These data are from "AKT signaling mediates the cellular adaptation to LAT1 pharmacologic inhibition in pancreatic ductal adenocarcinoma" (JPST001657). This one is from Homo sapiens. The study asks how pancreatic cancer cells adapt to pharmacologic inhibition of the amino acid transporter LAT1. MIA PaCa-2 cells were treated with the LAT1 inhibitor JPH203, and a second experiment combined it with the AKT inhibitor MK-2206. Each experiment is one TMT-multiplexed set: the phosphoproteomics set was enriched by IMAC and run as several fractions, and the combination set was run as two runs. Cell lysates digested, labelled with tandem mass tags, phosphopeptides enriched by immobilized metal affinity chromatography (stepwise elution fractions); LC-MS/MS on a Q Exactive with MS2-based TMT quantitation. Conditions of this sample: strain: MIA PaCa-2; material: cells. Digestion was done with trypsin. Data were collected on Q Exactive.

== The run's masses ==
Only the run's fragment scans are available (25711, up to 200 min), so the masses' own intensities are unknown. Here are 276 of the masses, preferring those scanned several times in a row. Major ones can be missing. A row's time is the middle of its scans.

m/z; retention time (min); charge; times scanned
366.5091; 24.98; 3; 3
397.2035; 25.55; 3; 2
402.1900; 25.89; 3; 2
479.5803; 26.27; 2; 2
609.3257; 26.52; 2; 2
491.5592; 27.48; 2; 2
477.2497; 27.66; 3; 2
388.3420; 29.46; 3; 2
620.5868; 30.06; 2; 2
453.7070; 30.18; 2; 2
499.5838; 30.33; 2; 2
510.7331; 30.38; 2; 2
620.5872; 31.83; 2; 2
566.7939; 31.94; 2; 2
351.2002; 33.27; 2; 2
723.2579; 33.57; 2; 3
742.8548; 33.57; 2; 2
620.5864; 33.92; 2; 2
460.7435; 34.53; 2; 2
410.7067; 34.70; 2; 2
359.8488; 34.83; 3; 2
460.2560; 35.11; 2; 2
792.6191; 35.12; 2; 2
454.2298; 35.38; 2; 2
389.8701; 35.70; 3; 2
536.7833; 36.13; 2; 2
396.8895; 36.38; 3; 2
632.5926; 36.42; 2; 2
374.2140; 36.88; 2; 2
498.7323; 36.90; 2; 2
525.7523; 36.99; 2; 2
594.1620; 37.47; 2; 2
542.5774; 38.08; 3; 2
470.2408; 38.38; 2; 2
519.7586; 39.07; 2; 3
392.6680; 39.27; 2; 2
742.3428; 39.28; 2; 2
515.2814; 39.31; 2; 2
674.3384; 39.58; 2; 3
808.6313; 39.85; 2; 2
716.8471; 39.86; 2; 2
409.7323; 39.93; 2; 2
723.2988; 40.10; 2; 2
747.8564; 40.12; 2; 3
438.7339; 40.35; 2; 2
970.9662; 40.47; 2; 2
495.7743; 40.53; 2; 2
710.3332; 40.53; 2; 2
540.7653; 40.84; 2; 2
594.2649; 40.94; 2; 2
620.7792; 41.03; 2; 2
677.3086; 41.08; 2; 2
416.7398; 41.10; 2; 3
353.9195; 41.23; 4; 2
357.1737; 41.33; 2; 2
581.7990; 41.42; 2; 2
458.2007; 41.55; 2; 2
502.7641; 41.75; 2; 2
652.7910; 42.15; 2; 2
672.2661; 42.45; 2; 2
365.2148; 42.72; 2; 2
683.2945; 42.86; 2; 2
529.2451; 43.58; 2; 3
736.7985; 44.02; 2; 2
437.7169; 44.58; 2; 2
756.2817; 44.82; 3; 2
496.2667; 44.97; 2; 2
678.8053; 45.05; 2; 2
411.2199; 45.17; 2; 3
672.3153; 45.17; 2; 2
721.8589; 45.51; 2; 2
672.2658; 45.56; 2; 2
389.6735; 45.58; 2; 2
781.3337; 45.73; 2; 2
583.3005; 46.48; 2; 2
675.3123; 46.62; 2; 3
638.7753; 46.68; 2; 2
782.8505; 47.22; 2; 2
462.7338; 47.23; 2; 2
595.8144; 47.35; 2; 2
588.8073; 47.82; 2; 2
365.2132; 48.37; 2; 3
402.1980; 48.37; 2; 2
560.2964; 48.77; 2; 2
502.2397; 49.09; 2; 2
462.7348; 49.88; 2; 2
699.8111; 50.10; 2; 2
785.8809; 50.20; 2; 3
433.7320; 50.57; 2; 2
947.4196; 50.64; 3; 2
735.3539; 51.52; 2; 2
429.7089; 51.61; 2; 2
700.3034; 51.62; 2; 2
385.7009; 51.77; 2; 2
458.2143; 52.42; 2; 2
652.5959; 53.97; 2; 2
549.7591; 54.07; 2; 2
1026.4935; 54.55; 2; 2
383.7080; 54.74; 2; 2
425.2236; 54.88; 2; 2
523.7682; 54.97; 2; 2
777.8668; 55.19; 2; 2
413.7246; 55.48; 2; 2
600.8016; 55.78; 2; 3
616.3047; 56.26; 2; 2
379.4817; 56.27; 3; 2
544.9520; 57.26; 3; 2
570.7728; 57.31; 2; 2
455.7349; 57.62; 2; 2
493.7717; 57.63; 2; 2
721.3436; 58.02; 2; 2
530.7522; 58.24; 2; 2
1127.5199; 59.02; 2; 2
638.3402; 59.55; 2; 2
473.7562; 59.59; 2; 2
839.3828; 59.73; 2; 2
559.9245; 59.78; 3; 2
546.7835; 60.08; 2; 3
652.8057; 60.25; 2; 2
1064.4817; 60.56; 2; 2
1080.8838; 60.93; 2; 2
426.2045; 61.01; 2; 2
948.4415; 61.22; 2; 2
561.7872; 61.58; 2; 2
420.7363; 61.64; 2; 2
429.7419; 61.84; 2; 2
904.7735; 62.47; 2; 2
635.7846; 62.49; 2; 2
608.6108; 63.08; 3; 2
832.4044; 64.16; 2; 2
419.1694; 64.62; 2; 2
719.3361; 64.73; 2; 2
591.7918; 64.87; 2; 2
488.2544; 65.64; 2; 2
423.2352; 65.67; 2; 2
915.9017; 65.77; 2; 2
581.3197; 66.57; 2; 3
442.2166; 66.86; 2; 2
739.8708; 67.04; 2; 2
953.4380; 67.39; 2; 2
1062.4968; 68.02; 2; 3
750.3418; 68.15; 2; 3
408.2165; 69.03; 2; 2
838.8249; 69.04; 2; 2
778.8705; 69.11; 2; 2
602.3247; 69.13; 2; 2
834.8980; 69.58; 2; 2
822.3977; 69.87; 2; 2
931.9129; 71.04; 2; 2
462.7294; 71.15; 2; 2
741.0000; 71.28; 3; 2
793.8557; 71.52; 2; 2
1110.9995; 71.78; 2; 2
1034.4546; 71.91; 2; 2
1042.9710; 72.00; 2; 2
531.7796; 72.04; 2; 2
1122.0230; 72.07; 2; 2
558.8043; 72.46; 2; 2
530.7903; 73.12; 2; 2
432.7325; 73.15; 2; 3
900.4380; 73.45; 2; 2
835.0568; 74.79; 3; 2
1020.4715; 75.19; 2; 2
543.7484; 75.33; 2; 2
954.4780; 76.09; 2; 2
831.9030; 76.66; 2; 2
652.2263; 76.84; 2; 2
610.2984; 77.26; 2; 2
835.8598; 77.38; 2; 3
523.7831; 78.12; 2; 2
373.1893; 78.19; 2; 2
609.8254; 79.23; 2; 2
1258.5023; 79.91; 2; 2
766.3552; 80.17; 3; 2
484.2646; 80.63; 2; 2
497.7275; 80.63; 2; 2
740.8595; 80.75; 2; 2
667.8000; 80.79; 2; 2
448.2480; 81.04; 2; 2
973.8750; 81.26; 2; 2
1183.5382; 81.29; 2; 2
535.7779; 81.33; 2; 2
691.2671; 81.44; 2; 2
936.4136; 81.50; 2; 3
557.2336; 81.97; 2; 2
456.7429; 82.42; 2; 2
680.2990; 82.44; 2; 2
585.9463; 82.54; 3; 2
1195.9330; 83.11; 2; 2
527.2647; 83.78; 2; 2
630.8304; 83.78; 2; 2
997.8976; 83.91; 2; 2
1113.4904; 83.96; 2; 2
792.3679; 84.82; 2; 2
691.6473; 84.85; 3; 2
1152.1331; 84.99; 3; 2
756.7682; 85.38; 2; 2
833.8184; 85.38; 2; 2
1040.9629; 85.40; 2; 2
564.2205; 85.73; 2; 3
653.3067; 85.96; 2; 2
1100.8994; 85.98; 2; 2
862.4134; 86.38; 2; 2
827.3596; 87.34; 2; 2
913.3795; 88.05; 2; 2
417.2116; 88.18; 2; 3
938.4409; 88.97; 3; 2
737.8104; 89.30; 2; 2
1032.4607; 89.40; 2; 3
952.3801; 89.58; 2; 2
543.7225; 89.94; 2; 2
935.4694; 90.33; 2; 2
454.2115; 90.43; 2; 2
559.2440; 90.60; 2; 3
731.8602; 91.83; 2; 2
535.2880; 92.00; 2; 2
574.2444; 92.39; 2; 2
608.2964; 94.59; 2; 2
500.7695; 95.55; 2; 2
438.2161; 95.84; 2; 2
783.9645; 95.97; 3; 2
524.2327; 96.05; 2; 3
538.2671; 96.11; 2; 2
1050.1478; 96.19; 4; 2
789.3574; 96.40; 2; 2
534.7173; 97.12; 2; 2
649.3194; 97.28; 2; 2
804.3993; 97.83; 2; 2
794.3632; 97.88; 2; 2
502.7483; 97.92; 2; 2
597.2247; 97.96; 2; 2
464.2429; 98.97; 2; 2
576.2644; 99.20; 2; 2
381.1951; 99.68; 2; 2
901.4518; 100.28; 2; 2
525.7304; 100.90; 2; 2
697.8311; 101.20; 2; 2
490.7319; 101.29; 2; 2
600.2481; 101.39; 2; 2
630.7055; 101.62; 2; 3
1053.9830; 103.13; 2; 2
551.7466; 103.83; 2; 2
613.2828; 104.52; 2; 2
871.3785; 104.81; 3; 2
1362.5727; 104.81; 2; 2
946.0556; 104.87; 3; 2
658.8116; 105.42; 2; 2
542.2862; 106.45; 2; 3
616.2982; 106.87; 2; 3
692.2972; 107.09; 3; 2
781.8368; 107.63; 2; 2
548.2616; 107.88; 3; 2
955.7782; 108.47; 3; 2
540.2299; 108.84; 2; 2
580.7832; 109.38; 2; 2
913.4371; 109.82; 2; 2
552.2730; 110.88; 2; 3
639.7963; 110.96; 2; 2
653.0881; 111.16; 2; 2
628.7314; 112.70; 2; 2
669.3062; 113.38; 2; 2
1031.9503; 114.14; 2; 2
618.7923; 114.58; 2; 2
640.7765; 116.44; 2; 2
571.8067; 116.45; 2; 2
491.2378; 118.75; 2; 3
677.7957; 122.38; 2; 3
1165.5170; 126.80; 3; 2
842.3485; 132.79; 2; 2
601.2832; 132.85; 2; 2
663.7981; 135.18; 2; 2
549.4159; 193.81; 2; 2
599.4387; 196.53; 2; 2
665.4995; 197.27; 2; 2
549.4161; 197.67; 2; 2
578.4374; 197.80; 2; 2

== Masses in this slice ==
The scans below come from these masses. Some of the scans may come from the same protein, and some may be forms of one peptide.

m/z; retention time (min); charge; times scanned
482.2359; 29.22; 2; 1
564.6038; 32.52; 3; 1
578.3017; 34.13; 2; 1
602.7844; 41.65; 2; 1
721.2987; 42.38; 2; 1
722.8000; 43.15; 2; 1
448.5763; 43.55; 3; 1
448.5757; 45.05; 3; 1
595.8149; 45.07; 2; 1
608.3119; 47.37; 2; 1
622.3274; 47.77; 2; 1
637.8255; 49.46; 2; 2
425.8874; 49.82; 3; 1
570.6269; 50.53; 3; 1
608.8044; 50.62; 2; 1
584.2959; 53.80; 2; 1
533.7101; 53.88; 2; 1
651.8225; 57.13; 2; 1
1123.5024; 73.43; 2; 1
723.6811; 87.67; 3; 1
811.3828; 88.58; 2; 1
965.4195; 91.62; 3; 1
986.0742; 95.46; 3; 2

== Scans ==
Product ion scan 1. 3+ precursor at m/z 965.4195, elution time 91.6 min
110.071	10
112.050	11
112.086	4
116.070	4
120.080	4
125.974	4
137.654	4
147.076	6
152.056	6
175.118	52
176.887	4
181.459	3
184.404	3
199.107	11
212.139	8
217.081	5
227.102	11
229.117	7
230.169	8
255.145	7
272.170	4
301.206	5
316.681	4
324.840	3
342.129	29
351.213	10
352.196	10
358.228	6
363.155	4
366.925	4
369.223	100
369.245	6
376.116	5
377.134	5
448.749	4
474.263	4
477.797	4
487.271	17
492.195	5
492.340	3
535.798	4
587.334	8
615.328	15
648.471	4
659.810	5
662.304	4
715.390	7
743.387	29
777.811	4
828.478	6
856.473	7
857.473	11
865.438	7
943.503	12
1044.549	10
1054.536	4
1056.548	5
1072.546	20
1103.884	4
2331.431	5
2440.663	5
Call: [TMT6plex]-AGEQQLSEPEDMEM[Oxidation]EAGDTDDPPR selected as M+2
Confidence: likely
Runners-up: [TMT6plex]-AGEQQLSEPEDM[Oxidation]EMEAGDTDDPPR selected as M+2 - long shot
Protein: Ubiquitin carboxyl-terminal hydrolase 7 (USP7, Q93009)
Peak identities (best match):
175.118 y_1
272.170 y_2
369.223 y_3
301.206 b_1
358.228 b_2
487.271 b_3
615.328 b_4
743.387 b_5
856.473 b_6
943.503 b_7
1072.546 b_8
255.145 y_2-NH3
351.213 y_3-H2O
352.196 y_3-NH3
1054.536 b_8-H2O
587.334 a_4
715.390 a_5
828.478 a_6
1044.549 a_8
199.107 int EP-CO
217.081 int SE
227.102 int EP
342.129 int PED
376.116 int EDM
112.086 immonium R-NH3
230.169 cleaved tag
857.473 b_6 iso1

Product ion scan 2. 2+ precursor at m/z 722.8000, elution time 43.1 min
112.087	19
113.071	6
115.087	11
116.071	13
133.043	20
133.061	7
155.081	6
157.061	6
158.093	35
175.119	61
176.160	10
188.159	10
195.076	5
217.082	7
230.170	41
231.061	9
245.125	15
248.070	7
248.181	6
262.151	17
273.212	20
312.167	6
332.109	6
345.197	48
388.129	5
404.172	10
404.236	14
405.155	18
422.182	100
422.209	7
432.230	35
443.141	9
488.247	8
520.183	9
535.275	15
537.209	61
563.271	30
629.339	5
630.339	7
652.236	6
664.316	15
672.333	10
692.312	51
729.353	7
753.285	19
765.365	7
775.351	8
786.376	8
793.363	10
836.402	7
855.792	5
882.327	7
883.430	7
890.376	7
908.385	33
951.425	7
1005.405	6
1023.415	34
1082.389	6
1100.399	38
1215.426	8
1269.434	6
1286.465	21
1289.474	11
Call: [TMT6plex]-DSMETDDC[Carbamidomethyl]SR
Confidence: near certain
Protein: Nucleoporin NUP188 (NUP188, Q5SRE5)
Peak identities:
175.119 y_1
262.151 y_2
422.182 y_3
537.209 y_4
652.236 y_5
753.285 y_6
882.327 y_7
1100.399 y_9
345.197 b_1
432.230 b_2
563.271 b_3
692.312 b_4
793.363 b_5
908.385 b_6
1023.415 b_7
158.093 y_1-NH3
245.125 y_2-NH3
404.172 y_3-H2O
405.155 y_3-NH3
520.183 y_4-NH3
1082.389 y_9-H2O
775.351 b_5-H2O
890.376 b_6-H2O
1005.405 b_7-H2O
404.236 a_2
535.275 a_3
664.316 a_4
765.365 a_5
217.082 int TD
231.061 int DD
248.070 int C[Carbamidomethyl]S
332.109 int TDD
112.087 immonium R-NH3
133.043 immonium C(cam)
230.170 cleaved tag

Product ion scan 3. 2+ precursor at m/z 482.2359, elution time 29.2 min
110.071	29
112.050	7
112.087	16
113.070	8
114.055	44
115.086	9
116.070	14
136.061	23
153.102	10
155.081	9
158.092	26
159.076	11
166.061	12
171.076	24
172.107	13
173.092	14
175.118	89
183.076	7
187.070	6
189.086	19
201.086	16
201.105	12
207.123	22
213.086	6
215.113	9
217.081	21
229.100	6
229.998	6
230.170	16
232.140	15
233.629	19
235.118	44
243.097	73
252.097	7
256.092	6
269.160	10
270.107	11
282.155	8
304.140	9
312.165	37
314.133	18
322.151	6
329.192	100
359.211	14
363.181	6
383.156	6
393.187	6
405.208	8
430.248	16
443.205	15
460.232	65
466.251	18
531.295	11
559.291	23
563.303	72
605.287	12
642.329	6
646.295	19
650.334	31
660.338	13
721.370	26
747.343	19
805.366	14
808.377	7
Call: [Acetyl]-AEASPHPGR
Confidence: near certain
Protein: E3 ubiquitin-protein ligase RNF126 (RNF126, Q9BV68)
Peak identities:
175.118 y_1
232.140 y_2
329.192 y_3
466.251 y_4
233.629 y_4++
563.303 y_5
282.155 y_5++
650.334 y_6
721.370 y_7
114.055 b_1
243.097 b_2
314.133 b_3
158.092 y_1-NH3
215.113 y_2-NH3
312.165 y_3-NH3
383.156 b_4-H2O
155.081 int PG
159.076 int AS
173.092 int EA-CO
183.076 int EA-H2O
201.086 int EA
207.123 int PH-CO
235.118 int PH
304.140 int SPH-H2O
322.151 int SPH
393.187 int ASPH
110.071 immonium H
112.087 immonium R-NH3

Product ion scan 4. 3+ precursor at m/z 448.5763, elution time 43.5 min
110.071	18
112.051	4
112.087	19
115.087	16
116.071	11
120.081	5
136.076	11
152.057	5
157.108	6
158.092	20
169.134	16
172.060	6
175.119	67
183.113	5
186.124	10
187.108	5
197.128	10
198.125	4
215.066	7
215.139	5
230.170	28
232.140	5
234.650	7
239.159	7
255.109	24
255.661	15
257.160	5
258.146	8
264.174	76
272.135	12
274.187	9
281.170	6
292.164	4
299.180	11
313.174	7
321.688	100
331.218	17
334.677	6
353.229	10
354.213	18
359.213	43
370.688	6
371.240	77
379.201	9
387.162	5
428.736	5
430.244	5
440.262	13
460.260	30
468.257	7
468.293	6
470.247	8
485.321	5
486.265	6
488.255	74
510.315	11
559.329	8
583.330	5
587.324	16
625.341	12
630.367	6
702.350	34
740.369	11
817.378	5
Call: [TMT6plex]-EEVN[Deamidated]DRPVR
Confidence: near certain
Protein: Protein PRRC2C (PRRC2C, Q9Y520)
Peak identities:
175.119 y_1
274.187 y_2
371.240 y_3
186.124 y_3++
264.174 y_4++
321.688 y_5++
379.201 y_6++
428.736 y_7++
359.213 b_1
488.255 b_2
587.324 b_3
702.350 b_4
817.378 b_5
157.108 y_1-H2O
158.092 y_1-NH3
257.160 y_2-NH3
353.229 y_3-H2O
354.213 y_3-NH3
510.315 y_4-NH3
255.661 y_4-NH3++
625.341 y_5-NH3
313.174 y_5-NH3++
740.369 y_6-NH3
370.688 y_6-NH3++
470.247 b_2-H2O
331.218 a_1
460.260 a_2
559.329 a_3
169.134 int PV-CO
197.128 int PV
272.135 int DR
387.162 int N[Deamidated]DR
468.257 int DRPV
112.087 immonium R-NH3
230.170 cleaved tag

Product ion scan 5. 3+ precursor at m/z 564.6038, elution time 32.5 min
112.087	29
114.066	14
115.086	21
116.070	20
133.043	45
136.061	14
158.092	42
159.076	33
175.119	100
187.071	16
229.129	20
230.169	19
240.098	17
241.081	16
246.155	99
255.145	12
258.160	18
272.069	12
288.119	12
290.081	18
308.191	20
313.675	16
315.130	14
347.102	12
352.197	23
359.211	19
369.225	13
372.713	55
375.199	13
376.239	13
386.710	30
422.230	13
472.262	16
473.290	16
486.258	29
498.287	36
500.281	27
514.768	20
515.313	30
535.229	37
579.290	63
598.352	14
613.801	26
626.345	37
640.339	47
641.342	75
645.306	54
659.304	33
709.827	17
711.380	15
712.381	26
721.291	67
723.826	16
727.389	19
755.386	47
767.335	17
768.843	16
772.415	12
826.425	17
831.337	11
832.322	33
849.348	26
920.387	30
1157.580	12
Call: [TMT6plex]-ERQEAQGEC[Carbamidomethyl]EAR
Confidence: near certain
Protein: Coiled-coil domain-containing protein 102A (CCDC102A, Q96A19)
Peak identities:
175.119 y_1
246.155 y_2
375.199 y_3
535.229 y_4
721.291 y_6
849.348 y_7
920.387 y_8
359.211 b_1
515.313 b_2
258.160 b_2++
772.415 b_4
386.710 b_4++
422.230 b_5++
486.258 b_6++
514.768 b_7++
1157.580 b_8
579.290 b_8++
659.304 b_9++
723.826 b_10++
158.092 y_1-NH3
229.129 y_2-NH3
831.337 y_7-H2O
832.322 y_7-NH3
498.287 b_2-NH3
626.345 b_3-NH3
313.675 b_3-NH3++
755.386 b_4-NH3
826.425 b_5-NH3
159.076 int GE-CO
187.071 int GE
272.069 int EC[Carbamidomethyl]-H2O
290.081 int EC[Carbamidomethyl]
315.130 int QGE
347.102 int GEC[Carbamidomethyl]
112.087 immonium R-NH3
133.043 immonium C(cam)
230.169 cleaved tag

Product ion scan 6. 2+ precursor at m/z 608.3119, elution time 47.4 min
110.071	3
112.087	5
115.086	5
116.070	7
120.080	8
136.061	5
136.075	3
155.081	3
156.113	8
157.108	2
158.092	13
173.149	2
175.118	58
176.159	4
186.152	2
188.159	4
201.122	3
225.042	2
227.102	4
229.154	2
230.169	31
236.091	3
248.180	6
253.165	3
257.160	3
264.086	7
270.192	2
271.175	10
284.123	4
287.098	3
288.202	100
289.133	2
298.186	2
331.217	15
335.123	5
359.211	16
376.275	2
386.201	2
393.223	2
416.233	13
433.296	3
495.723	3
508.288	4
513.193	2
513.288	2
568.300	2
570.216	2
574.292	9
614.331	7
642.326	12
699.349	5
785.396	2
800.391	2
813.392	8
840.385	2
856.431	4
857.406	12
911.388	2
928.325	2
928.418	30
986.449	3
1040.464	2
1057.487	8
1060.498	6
Call: [TMT6plex]-EGPEGNDIR
Confidence: near certain
Protein: AMP deaminase 2 (AMPD2, Q01433) (or a close relative)
Peak identities:
175.118 y_1
288.202 y_2
574.292 y_5
800.391 y_7
857.406 y_8
359.211 b_1
416.233 b_2
513.288 b_3
642.326 b_4
699.349 b_5
813.392 b_6
928.418 b_7
157.108 y_1-H2O
158.092 y_1-NH3
270.192 y_2-H2O
271.175 y_2-NH3
386.201 y_3-NH3
840.385 y_8-NH3
911.388 b_7-NH3
331.217 a_1
614.331 a_4
785.396 a_6
155.081 int GP
227.102 int PE
284.123 int GPE
287.098 int GND
513.193 int PEGND
112.087 immonium R-NH3
230.169 cleaved tag

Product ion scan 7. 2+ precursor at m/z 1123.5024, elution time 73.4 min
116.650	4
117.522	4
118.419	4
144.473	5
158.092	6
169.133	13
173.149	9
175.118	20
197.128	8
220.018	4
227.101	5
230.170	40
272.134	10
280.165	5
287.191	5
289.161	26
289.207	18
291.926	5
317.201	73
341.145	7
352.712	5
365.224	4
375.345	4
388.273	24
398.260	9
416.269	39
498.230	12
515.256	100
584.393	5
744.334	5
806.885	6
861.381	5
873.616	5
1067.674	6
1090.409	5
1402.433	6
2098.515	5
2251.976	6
Call: [TMT6plex]-SVPVTVDDDDDDNDPENR
Confidence: very likely
Protein: Transcriptional regulator ATRX (ATRX, P46100)
Peak identities:
175.118 y_1
289.161 y_2
515.256 y_4
317.201 b_1
416.269 b_2
158.092 y_1-NH3
272.134 y_2-NH3
498.230 y_4-NH3
398.260 b_2-H2O
289.207 a_1
388.273 a_2
169.133 int VP-CO
197.128 int VP
227.101 int PE
341.145 int PEN
230.170 cleaved tag

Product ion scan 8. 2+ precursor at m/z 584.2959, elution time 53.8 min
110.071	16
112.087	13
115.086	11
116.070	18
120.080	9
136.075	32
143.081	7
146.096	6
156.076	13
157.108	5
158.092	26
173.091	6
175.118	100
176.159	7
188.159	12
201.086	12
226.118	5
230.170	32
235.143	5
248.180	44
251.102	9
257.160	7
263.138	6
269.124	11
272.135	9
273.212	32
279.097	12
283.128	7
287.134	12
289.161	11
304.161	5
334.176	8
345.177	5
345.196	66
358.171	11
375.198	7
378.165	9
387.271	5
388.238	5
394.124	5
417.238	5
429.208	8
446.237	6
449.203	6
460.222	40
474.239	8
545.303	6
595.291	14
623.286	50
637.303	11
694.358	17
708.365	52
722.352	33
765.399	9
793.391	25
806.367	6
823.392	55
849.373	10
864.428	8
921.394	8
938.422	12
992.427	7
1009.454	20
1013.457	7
Call: [TMT6plex]-DDYALGER
Confidence: very likely
Protein: E3 ubiquitin-protein ligase RNF126 (RNF126, Q9BV68)
Peak identities:
175.118 y_1
304.161 y_2
545.303 y_5
708.365 y_6
823.392 y_7
345.196 b_1
460.222 b_2
623.286 b_3
864.428 b_6
157.108 y_1-H2O
158.092 y_1-NH3
287.134 y_2-NH3
806.367 y_7-NH3
595.291 a_3
251.102 int DY-CO
279.097 int DY
112.087 immonium R-NH3
136.075 immonium Y
230.170 cleaved tag

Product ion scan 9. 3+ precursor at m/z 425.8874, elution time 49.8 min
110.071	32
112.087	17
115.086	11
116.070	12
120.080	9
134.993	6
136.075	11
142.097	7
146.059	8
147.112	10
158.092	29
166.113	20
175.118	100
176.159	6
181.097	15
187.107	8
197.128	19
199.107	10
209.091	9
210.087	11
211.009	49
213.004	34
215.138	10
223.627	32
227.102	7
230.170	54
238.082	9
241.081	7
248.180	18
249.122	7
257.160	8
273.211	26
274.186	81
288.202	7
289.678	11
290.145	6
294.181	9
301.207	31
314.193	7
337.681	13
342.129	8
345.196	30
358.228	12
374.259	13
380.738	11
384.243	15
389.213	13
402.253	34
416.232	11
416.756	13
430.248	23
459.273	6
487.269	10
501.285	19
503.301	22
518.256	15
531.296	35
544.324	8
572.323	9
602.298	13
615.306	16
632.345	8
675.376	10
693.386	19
Call: [TMT6plex]-ATEEPEDVR selected as M+1
Confidence: near certain
Protein: Protein PRRC2C (PRRC2C, Q9Y520)
Peak identities:
175.118 y_1
274.186 y_2
389.213 y_3
518.256 y_4
615.306 y_5
301.207 b_1
402.253 b_2
531.296 b_3
158.092 y_1-NH3
257.160 y_2-NH3
384.243 b_2-H2O
273.211 a_1
374.259 a_2
503.301 a_3
342.129 int PED
112.087 immonium R-NH3
230.170 cleaved tag

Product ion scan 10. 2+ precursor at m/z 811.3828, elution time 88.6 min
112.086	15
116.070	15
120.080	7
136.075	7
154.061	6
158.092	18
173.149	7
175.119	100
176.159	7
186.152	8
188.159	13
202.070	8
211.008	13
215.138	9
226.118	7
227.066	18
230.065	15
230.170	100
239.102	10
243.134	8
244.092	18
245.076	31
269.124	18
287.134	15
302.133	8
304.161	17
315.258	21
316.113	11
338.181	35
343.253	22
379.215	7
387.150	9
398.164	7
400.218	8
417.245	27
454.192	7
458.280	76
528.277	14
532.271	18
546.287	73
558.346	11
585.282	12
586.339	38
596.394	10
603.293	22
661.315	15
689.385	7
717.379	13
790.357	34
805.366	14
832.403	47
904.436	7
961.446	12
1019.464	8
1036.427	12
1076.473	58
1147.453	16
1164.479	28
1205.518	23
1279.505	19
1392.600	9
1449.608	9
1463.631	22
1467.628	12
Call: [TMT6plex]-LDQMDEDELER
Confidence: near certain
Protein: Thioredoxin domain-containing protein 9 (TXNDC9, O14530)
Peak identities:
175.119 y_1
304.161 y_2
417.245 y_3
546.287 y_4
661.315 y_5
790.357 y_6
1036.427 y_8
1164.479 y_9
1279.505 y_10
343.253 b_1
458.280 b_2
586.339 b_3
717.379 b_4
832.403 b_5
961.446 b_6
1076.473 b_7
1205.518 b_8
158.092 y_1-NH3
287.134 y_2-NH3
400.218 y_3-NH3
528.277 y_4-H2O
1147.453 y_9-NH3
315.258 a_1
558.346 a_3
689.385 a_4
215.138 int EL-CO
227.066 int DE-H2O
243.134 int EL
244.092 int DQ
245.076 int DE
112.086 immonium R-NH3
230.170 cleaved tag

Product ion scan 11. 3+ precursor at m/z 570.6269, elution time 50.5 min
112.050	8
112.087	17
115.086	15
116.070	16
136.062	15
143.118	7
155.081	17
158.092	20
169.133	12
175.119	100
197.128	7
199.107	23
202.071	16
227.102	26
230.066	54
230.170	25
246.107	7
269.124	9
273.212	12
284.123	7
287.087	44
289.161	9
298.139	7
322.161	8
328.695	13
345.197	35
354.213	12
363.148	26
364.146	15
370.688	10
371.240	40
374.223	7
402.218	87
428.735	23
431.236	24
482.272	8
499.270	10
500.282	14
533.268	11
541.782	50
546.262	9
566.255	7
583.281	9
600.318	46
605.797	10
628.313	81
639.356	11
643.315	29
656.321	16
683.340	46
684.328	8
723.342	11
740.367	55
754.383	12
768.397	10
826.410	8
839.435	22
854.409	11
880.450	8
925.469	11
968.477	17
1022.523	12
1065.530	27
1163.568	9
Call: [TMT6plex]-DGPEPEAEREPVR
Confidence: near certain
Protein: Coiled-coil domain-containing protein 102A (CCDC102A, Q96A19)
Peak identities:
175.119 y_1
371.240 y_3
500.282 y_4
328.695 y_5++
428.735 y_7++
541.782 y_9++
683.340 y_12++
345.197 b_1
402.218 b_2
499.270 b_3
628.313 b_4
854.409 b_6
605.797 b_9++
158.092 y_1-NH3
354.213 y_3-NH3
482.272 y_4-H2O
639.356 y_5-NH3
768.397 y_6-NH3
839.435 y_7-NH3
968.477 y_8-NH3
1065.530 y_9-NH3
533.268 y_9-NH3++
374.223 a_2
600.318 a_4
826.410 a_6
155.081 int GP
169.133 int PV-CO
197.128 int PV
199.107 int PE-CO
227.102 int PE
284.123 int GPE
298.139 int PEA
583.281 int PEAER
112.087 immonium R-NH3
230.170 cleaved tag

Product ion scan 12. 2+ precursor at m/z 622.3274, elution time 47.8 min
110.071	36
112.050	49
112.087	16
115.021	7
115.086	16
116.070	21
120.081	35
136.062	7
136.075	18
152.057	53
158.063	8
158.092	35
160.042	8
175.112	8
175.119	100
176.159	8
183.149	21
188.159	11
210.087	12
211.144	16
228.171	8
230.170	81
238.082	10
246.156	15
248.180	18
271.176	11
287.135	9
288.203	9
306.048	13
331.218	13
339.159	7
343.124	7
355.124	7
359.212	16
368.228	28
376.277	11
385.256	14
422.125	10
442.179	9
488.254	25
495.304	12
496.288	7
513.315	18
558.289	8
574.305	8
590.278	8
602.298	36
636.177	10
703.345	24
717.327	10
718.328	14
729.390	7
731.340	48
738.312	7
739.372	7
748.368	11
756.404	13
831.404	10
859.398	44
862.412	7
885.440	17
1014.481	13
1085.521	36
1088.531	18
Call: [TMT6plex]-EENEQPLR
Confidence: near certain
Protein: Son of sevenless homolog 2 (SOS2, Q07890)
Peak identities:
175.119 y_1
288.203 y_2
385.256 y_3
513.315 y_4
756.404 y_6
885.440 y_7
359.212 b_1
488.254 b_2
602.298 b_3
731.340 b_4
859.398 b_5
158.092 y_1-NH3
271.176 y_2-NH3
368.228 y_3-NH3
495.304 y_4-H2O
496.288 y_4-NH3
739.372 y_6-NH3
331.218 a_1
574.305 a_3
703.345 a_4
831.404 a_5
112.087 immonium R-NH3
230.170 cleaved tag

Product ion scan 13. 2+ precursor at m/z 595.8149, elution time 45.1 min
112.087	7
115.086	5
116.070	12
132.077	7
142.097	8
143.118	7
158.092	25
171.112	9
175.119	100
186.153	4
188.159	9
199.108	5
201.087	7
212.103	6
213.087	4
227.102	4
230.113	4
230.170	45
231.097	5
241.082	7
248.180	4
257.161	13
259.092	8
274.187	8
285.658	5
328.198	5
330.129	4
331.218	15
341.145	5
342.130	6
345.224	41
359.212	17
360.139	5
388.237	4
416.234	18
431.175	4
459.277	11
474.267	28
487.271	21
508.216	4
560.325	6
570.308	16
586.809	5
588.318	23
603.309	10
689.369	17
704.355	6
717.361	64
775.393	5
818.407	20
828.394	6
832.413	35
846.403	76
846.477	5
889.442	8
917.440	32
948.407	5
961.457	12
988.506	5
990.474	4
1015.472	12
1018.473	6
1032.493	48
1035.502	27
Call: [TMT6plex]-EGATEEAVR
Confidence: near certain
Protein: Methylthioribose-1-phosphate isomerase (MRI1, Q9BV20)
Peak identities:
175.119 y_1
274.187 y_2
345.224 y_3
474.267 y_4
603.309 y_5
704.355 y_6
775.393 y_7
832.413 y_8
359.212 b_1
416.234 b_2
487.271 b_3
588.318 b_4
717.361 b_5
846.403 b_6
917.440 b_7
158.092 y_1-NH3
257.161 y_2-NH3
328.198 y_3-NH3
570.308 b_4-H2O
828.394 b_6-H2O
331.218 a_1
388.237 a_2
459.277 a_3
560.325 a_4
689.369 a_5
818.407 a_6
889.442 a_7
586.809 precursor-H2O++
143.118 int AV-CO
171.112 int AV
201.087 int EA
212.103 int GAT-H2O
213.087 int TE-H2O
230.113 int GAT
231.097 int TE
241.082 int EE-H2O
259.092 int EE
330.129 int EEA
342.130 int TEE-H2O
360.139 int TEE
431.175 int ATEE
112.087 immonium R-NH3
230.170 cleaved tag

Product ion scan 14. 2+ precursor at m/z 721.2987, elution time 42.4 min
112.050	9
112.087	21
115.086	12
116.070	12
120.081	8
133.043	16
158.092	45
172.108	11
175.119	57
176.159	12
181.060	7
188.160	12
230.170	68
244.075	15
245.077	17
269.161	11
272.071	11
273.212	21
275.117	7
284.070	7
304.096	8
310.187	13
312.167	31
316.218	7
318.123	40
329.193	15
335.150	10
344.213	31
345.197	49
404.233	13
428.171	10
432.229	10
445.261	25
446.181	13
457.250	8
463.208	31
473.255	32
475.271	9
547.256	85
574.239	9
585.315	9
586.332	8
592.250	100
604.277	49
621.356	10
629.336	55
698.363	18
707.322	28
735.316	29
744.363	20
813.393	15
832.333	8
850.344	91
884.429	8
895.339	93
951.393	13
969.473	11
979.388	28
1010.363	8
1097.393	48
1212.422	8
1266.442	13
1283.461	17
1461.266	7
Call: [TMT6plex]-DSDGMDEQC[Carbamidomethyl]R
Confidence: near certain
Protein: Transcriptional regulator ATRX (ATRX, P46100)
Peak identities:
175.119 y_1
335.150 y_2
463.208 y_3
592.250 y_4
895.339 y_7
1010.363 y_8
1097.393 y_9
345.197 b_1
432.229 b_2
547.256 b_3
604.277 b_4
735.316 b_5
850.344 b_6
979.388 b_7
158.092 y_1-NH3
318.123 y_2-NH3
446.181 y_3-NH3
574.239 y_4-H2O
832.333 b_6-H2O
404.233 a_2
707.322 a_5
951.393 a_7
245.077 int DE
304.096 int DGM
112.087 immonium R-NH3
133.043 immonium C(cam)
230.170 cleaved tag

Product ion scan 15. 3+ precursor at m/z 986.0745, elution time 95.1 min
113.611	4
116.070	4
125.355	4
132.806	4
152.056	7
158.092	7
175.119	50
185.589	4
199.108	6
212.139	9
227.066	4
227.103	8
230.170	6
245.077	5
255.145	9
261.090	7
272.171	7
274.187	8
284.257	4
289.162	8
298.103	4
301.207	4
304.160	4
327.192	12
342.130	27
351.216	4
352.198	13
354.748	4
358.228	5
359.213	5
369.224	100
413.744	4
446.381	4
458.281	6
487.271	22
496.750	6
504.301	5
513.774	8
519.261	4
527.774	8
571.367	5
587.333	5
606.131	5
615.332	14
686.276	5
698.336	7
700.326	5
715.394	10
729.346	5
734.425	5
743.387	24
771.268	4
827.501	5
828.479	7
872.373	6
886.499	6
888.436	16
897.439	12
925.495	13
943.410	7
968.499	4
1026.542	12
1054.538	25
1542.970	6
Call: [TMT6plex]-AGEQQLS[Phospho]EPEDMEMEAGDTDDPPR
Confidence: near certain
Protein: Ubiquitin carboxyl-terminal hydrolase 7 (USP7, Q93009)
Peak identities:
175.119 y_1
272.171 y_2
369.224 y_3
700.326 y_6
872.373 y_8
943.410 y_9
301.207 b_1
358.228 b_2
487.271 b_3
615.332 b_4
743.387 b_5
158.092 y_1-NH3
255.145 y_2-NH3
351.216 y_3-H2O
352.198 y_3-NH3
925.495 b_7-H3PO4
1054.538 b_8-H3PO4
587.333 a_4
715.394 a_5
199.108 int EP-CO
227.066 int ED-H2O
227.103 int EP
245.077 int ED
261.090 int ME
342.130 int PED
230.170 cleaved tag

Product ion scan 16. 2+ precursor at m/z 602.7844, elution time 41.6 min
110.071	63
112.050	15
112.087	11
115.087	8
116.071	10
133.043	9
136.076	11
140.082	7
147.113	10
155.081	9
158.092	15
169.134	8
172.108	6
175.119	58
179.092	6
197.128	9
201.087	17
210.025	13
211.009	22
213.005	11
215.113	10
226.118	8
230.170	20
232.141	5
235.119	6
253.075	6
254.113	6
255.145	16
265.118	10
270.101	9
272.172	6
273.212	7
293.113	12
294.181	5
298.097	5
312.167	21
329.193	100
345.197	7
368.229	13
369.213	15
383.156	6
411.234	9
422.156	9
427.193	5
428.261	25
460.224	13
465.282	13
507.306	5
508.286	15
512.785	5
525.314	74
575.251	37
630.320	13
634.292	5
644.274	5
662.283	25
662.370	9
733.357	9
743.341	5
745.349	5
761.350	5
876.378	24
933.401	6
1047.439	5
Call: [TMT6plex]-DDDSVDGPR
Confidence: near certain
Protein: Phospholipid-transporting ATPase IH (ATP11A, P98196)
Peak identities:
175.119 y_1
272.172 y_2
329.193 y_3
630.320 y_6
745.349 y_7
345.197 b_1
460.224 b_2
575.251 b_3
662.283 b_4
761.350 b_5
876.378 b_6
933.401 b_7
158.092 y_1-NH3
255.145 y_2-NH3
312.167 y_3-NH3
427.193 y_4-NH3
644.274 b_4-H2O
743.341 b_5-H2O
634.292 a_4
733.357 a_5
112.087 immonium R-NH3
230.170 cleaved tag

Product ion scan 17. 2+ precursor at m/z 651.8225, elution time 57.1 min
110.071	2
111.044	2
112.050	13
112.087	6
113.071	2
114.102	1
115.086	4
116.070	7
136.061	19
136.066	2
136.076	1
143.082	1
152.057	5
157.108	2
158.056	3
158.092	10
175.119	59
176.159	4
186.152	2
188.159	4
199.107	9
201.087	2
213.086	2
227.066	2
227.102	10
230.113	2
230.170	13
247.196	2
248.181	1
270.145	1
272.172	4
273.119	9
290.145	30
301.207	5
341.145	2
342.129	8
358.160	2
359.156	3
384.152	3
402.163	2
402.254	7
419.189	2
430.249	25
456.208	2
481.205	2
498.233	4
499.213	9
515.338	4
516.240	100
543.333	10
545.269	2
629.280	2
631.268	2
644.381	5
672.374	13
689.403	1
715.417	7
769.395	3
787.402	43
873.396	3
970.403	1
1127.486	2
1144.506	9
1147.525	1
Call: [TMT6plex]-VVDEDPEDR
Confidence: toss-up
Runners-up: [TMT6plex]-VVDEDPDER - long shot
Peak identities (best match):
175.119 y_1
290.145 y_2
419.189 y_3
516.240 y_4
631.268 y_5
543.333 b_3
672.374 b_4
787.402 b_5
157.108 y_1-H2O
158.092 y_1-NH3
273.119 y_2-NH3
402.163 y_3-NH3
498.233 y_4-H2O
499.213 y_4-NH3
769.395 b_5-H2O
515.338 a_3
644.381 a_4
199.107 int PE-CO
213.086 int DP
227.102 int PE
342.129 int EDP
112.087 immonium R-NH3
230.170 cleaved tag

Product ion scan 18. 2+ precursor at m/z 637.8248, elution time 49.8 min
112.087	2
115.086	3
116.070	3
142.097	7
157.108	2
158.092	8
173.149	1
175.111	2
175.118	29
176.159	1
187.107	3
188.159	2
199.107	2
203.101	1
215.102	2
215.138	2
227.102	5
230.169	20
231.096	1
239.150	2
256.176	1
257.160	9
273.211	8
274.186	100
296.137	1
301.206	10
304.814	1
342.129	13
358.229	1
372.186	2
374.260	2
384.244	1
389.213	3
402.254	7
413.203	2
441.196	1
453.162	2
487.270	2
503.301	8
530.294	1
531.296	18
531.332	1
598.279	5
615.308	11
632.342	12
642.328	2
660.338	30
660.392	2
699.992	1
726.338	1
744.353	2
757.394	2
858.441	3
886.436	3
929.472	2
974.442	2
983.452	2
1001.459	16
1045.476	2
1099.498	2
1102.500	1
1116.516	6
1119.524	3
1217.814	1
Call: [TMT6plex]-ATEEPEDVR
Confidence: near certain
Protein: Protein PRRC2C (PRRC2C, Q9Y520)
Peak identities:
175.118 y_1
274.186 y_2
389.213 y_3
615.308 y_5
744.353 y_6
974.442 y_8
301.206 b_1
402.254 b_2
531.296 b_3
660.338 b_4
757.394 b_5
886.436 b_6
1001.459 b_7
157.108 y_1-H2O
158.092 y_1-NH3
256.176 y_2-H2O
257.160 y_2-NH3
372.186 y_3-NH3
598.279 y_5-NH3
726.338 y_6-H2O
384.244 b_2-H2O
642.328 b_4-H2O
983.452 b_7-H2O
273.211 a_1
374.260 a_2
503.301 a_3
632.342 a_4
858.441 a_6
187.107 int DV-CO
199.107 int EP-CO
203.101 int TE-CO
215.102 int DV
227.102 int EP
231.096 int TE
342.129 int PED
441.196 int PEDV
112.087 immonium R-NH3
230.169 cleaved tag

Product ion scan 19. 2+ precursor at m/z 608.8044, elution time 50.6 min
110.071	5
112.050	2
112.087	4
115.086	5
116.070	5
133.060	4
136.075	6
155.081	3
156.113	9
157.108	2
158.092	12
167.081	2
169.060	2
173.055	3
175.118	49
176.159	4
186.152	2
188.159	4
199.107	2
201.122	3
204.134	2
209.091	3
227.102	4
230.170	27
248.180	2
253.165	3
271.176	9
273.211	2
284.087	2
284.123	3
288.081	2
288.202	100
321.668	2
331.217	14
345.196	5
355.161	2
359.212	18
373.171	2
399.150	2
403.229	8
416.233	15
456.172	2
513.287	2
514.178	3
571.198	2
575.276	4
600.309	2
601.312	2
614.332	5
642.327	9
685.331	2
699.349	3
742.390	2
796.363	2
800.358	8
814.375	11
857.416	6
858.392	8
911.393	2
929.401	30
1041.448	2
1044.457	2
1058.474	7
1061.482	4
Compared with scan 6, this peptide measures about 0.98 Da heavier. The peaks in common include that scan's b_1, b_2, b_3, b_4, b_5, y_1 and y_2. Shifted by that mass: scan 6's b_6 to 814.375, b_7 to 929.401, y_5 to 575.276, y_8 to 858.392.
Call: [TMT6plex]-EGPEGN[Deamidated]DIR
Confidence: near certain
Protein: AMP deaminase 2 (AMPD2, Q01433) (or a close relative)
Peak identities:
175.118 y_1
288.202 y_2
403.229 y_3
575.276 y_5
858.392 y_8
359.212 b_1
416.233 b_2
513.287 b_3
642.327 b_4
699.349 b_5
814.375 b_6
929.401 b_7
157.108 y_1-H2O
158.092 y_1-NH3
271.176 y_2-NH3
796.363 b_6-H2O
911.393 b_7-H2O
331.217 a_1
614.332 a_4
155.081 int GP
173.055 int GN[Deamidated]
199.107 int PE-CO
209.091 int PE-H2O
227.102 int PE
284.123 int GPE
288.081 int GN[Deamidated]D
399.150 int PEGN[Deamidated]
514.178 int PEGN[Deamidated]D
112.087 immonium R-NH3
230.170 cleaved tag

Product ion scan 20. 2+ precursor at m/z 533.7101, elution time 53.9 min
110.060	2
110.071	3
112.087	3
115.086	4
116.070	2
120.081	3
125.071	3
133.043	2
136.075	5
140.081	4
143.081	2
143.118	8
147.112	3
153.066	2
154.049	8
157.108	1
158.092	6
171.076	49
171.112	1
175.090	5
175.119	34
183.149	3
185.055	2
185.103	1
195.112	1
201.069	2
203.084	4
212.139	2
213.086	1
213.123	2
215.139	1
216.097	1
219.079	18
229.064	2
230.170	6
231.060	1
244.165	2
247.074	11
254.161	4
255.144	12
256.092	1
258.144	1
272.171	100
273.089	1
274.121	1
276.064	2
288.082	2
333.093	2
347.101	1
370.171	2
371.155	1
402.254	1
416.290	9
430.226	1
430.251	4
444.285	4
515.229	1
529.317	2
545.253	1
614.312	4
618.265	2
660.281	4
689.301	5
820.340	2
Call: unassigned

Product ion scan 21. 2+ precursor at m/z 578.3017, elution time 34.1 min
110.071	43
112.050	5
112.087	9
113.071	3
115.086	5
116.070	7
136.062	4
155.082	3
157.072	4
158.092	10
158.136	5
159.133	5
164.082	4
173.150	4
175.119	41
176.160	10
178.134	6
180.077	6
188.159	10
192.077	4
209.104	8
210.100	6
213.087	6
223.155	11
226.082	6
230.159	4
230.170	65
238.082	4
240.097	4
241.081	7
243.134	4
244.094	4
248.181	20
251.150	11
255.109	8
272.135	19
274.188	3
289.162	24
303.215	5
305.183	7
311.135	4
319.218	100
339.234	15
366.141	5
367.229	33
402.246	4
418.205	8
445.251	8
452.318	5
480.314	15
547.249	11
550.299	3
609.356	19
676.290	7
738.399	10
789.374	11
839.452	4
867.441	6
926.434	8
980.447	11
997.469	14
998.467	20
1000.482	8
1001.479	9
Call: [TMT6plex]-HLEEENR
Confidence: near certain
Protein: Methylglutaconyl-CoA hydratase, mitochondrial (AUH, Q13825)
Peak identities:
175.119 y_1
289.162 y_2
418.205 y_3
547.249 y_4
676.290 y_5
789.374 y_6
367.229 b_1
480.314 b_2
609.356 b_3
738.399 b_4
867.441 b_5
158.092 y_1-NH3
272.135 y_2-NH3
339.234 a_1
452.318 a_2
839.452 a_5
110.071 immonium H
112.087 immonium R-NH3
230.170 cleaved tag

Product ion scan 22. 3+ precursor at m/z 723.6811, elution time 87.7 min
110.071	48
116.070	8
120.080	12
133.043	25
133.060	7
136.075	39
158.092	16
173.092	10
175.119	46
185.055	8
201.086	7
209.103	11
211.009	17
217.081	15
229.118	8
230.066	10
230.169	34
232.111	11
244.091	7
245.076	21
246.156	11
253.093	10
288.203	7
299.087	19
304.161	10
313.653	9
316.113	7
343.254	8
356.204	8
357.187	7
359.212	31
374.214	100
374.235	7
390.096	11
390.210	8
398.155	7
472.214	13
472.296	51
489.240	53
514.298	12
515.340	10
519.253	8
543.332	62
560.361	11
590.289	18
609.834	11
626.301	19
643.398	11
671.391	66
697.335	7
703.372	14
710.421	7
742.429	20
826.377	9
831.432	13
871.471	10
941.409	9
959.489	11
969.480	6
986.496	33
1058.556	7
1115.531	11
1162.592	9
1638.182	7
Call: [TMT6plex]-ELAQAEDELDEAHN[Deamidated]QAR
Confidence: near certain
Protein: Coiled-coil domain-containing protein 102A (CCDC102A, Q96A19)
Peak identities:
175.119 y_1
246.156 y_2
374.214 y_3
489.240 y_4
626.301 y_5
313.653 y_5++
697.335 y_6
826.377 y_7
941.409 y_8
359.212 b_1
472.296 b_2
543.332 b_3
671.391 b_4
742.429 b_5
871.471 b_6
986.496 b_7
1115.531 b_8
158.092 y_1-NH3
356.204 y_3-H2O
357.187 y_3-NH3
472.214 y_4-NH3
515.340 a_3
643.398 a_4
173.092 int AE-CO
201.086 int AE
209.103 int AH
217.081 int ED-CO
229.118 int LD
244.091 int N[Deamidated]Q
245.076 int ED
253.093 int HN[Deamidated]
316.113 int AED
110.071 immonium H
230.169 cleaved tag

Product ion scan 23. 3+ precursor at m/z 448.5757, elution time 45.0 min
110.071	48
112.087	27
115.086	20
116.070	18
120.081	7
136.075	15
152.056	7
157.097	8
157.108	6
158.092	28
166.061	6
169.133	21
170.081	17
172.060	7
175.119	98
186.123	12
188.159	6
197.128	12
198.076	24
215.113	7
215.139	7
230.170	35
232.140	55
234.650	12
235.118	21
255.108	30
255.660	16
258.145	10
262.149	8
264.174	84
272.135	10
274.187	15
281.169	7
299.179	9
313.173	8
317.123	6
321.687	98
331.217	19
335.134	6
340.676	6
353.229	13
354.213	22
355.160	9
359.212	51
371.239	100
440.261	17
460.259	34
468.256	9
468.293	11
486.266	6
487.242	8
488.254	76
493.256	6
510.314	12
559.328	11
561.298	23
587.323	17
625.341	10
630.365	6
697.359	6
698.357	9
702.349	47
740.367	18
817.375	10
Same precursor as scan 4. The peaks in common include that scan's b_4, b_5, y_1, y_2, y_3, y_3++, y_4++ and y_5++.
Call: [TMT6plex]-EEVN[Deamidated]DRPVR
Confidence: near certain
Protein: Protein PRRC2C (PRRC2C, Q9Y520)
Peak identities:
175.119 y_1
274.187 y_2
371.239 y_3
186.123 y_3++
264.174 y_4++
321.687 y_5++
493.256 y_8++
359.212 b_1
488.254 b_2
587.323 b_3
702.349 b_4
817.375 b_5
487.242 b_6++
157.108 y_1-H2O
158.092 y_1-NH3
353.229 y_3-H2O
354.213 y_3-NH3
510.314 y_4-NH3
255.660 y_4-NH3++
625.341 y_5-NH3
313.173 y_5-NH3++
740.367 y_6-NH3
331.217 a_1
460.259 a_2
559.328 a_3
169.133 int PV-CO
197.128 int PV
272.135 int DR
468.256 int DRPV
112.087 immonium R-NH3
230.170 cleaved tag

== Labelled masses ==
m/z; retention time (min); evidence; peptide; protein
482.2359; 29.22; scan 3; [Acetyl]-AEASPHPGR; RNF126
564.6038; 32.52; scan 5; [TMT6plex]-ERQEAQGEC[Carbamidomethyl]EAR; CCDC102A
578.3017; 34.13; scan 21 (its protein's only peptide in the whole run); [TMT6plex]-HLEEENR; AUH (rests on one peptide)
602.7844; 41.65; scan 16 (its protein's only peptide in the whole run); [TMT6plex]-DDDSVDGPR; ATP11A (rests on one peptide)
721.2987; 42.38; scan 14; [TMT6plex]-DSDGMDEQC[Carbamidomethyl]R; ATRX
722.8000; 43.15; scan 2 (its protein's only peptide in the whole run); [TMT6plex]-DSMETDDC[Carbamidomethyl]SR; NUP188 (rests on one peptide)
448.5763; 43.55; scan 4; [TMT6plex]-EEVN[Deamidated]DRPVR; PRRC2C
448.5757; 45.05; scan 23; [TMT6plex]-EEVN[Deamidated]DRPVR; PRRC2C
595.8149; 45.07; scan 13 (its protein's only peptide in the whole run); [TMT6plex]-EGATEEAVR; MRI1 (rests on one peptide)
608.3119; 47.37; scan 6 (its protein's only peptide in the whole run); [TMT6plex]-EGPEGNDIR; AMPD2 (or a close relative) (rests on one peptide)
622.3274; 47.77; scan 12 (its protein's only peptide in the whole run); [TMT6plex]-EENEQPLR; SOS2 (rests on one peptide)
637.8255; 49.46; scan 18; [TMT6plex]-ATEEPEDVR; PRRC2C
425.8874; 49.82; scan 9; [TMT6plex]-ATEEPEDVR selected as M+1; PRRC2C
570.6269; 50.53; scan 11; [TMT6plex]-DGPEPEAEREPVR; CCDC102A
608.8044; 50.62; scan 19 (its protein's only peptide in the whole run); [TMT6plex]-EGPEGN[Deamidated]DIR; AMPD2 (or a close relative) (rests on one peptide)
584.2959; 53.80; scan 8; [TMT6plex]-DDYALGER; RNF126
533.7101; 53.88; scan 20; unknown; -
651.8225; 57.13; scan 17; [TMT6plex]-VVDEDPEDR (uncertain); -
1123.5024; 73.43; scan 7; [TMT6plex]-SVPVTVDDDDDDNDPENR; ATRX
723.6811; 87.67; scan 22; [TMT6plex]-ELAQAEDELDEAHN[Deamidated]QAR; CCDC102A
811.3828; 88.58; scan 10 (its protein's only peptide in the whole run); [TMT6plex]-LDQMDEDELER; TXNDC9 (rests on one peptide)
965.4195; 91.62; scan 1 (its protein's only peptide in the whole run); [TMT6plex]-AGEQQLSEPEDMEM[Oxidation]EAGDTDDPPR selected as M+2 (site uncertain); USP7 (rests on one peptide)
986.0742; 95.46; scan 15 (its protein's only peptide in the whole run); [TMT6plex]-AGEQQLS[Phospho]EPEDMEMEAGDTDDPPR; USP7 (rests on one peptide)

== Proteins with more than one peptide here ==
- Scans 3 and 8: 2 peptides of E3 ubiquitin-protein ligase RNF126 (RNF126, Q9BV68). These scans cover residues 2-10 and 234-241 of its 311 residues.
- Scans 4, 9, 18 and 23: 2 peptides of Protein PRRC2C (PRRC2C, Q9Y520). These scans cover residues 825-833 and 1003-1011 of its 2896 residues.
- Scans 5, 11 and 22: 3 peptides of Coiled-coil domain-containing protein 102A (CCDC102A, Q96A19). These scans cover residues 142-153, 172-184 and 466-482 of its 550 residues.
- Scans 7 and 14: 2 peptides of Transcriptional regulator ATRX (ATRX, P46100). These scans cover residues 212-221 and 1253-1270 of its 2492 residues.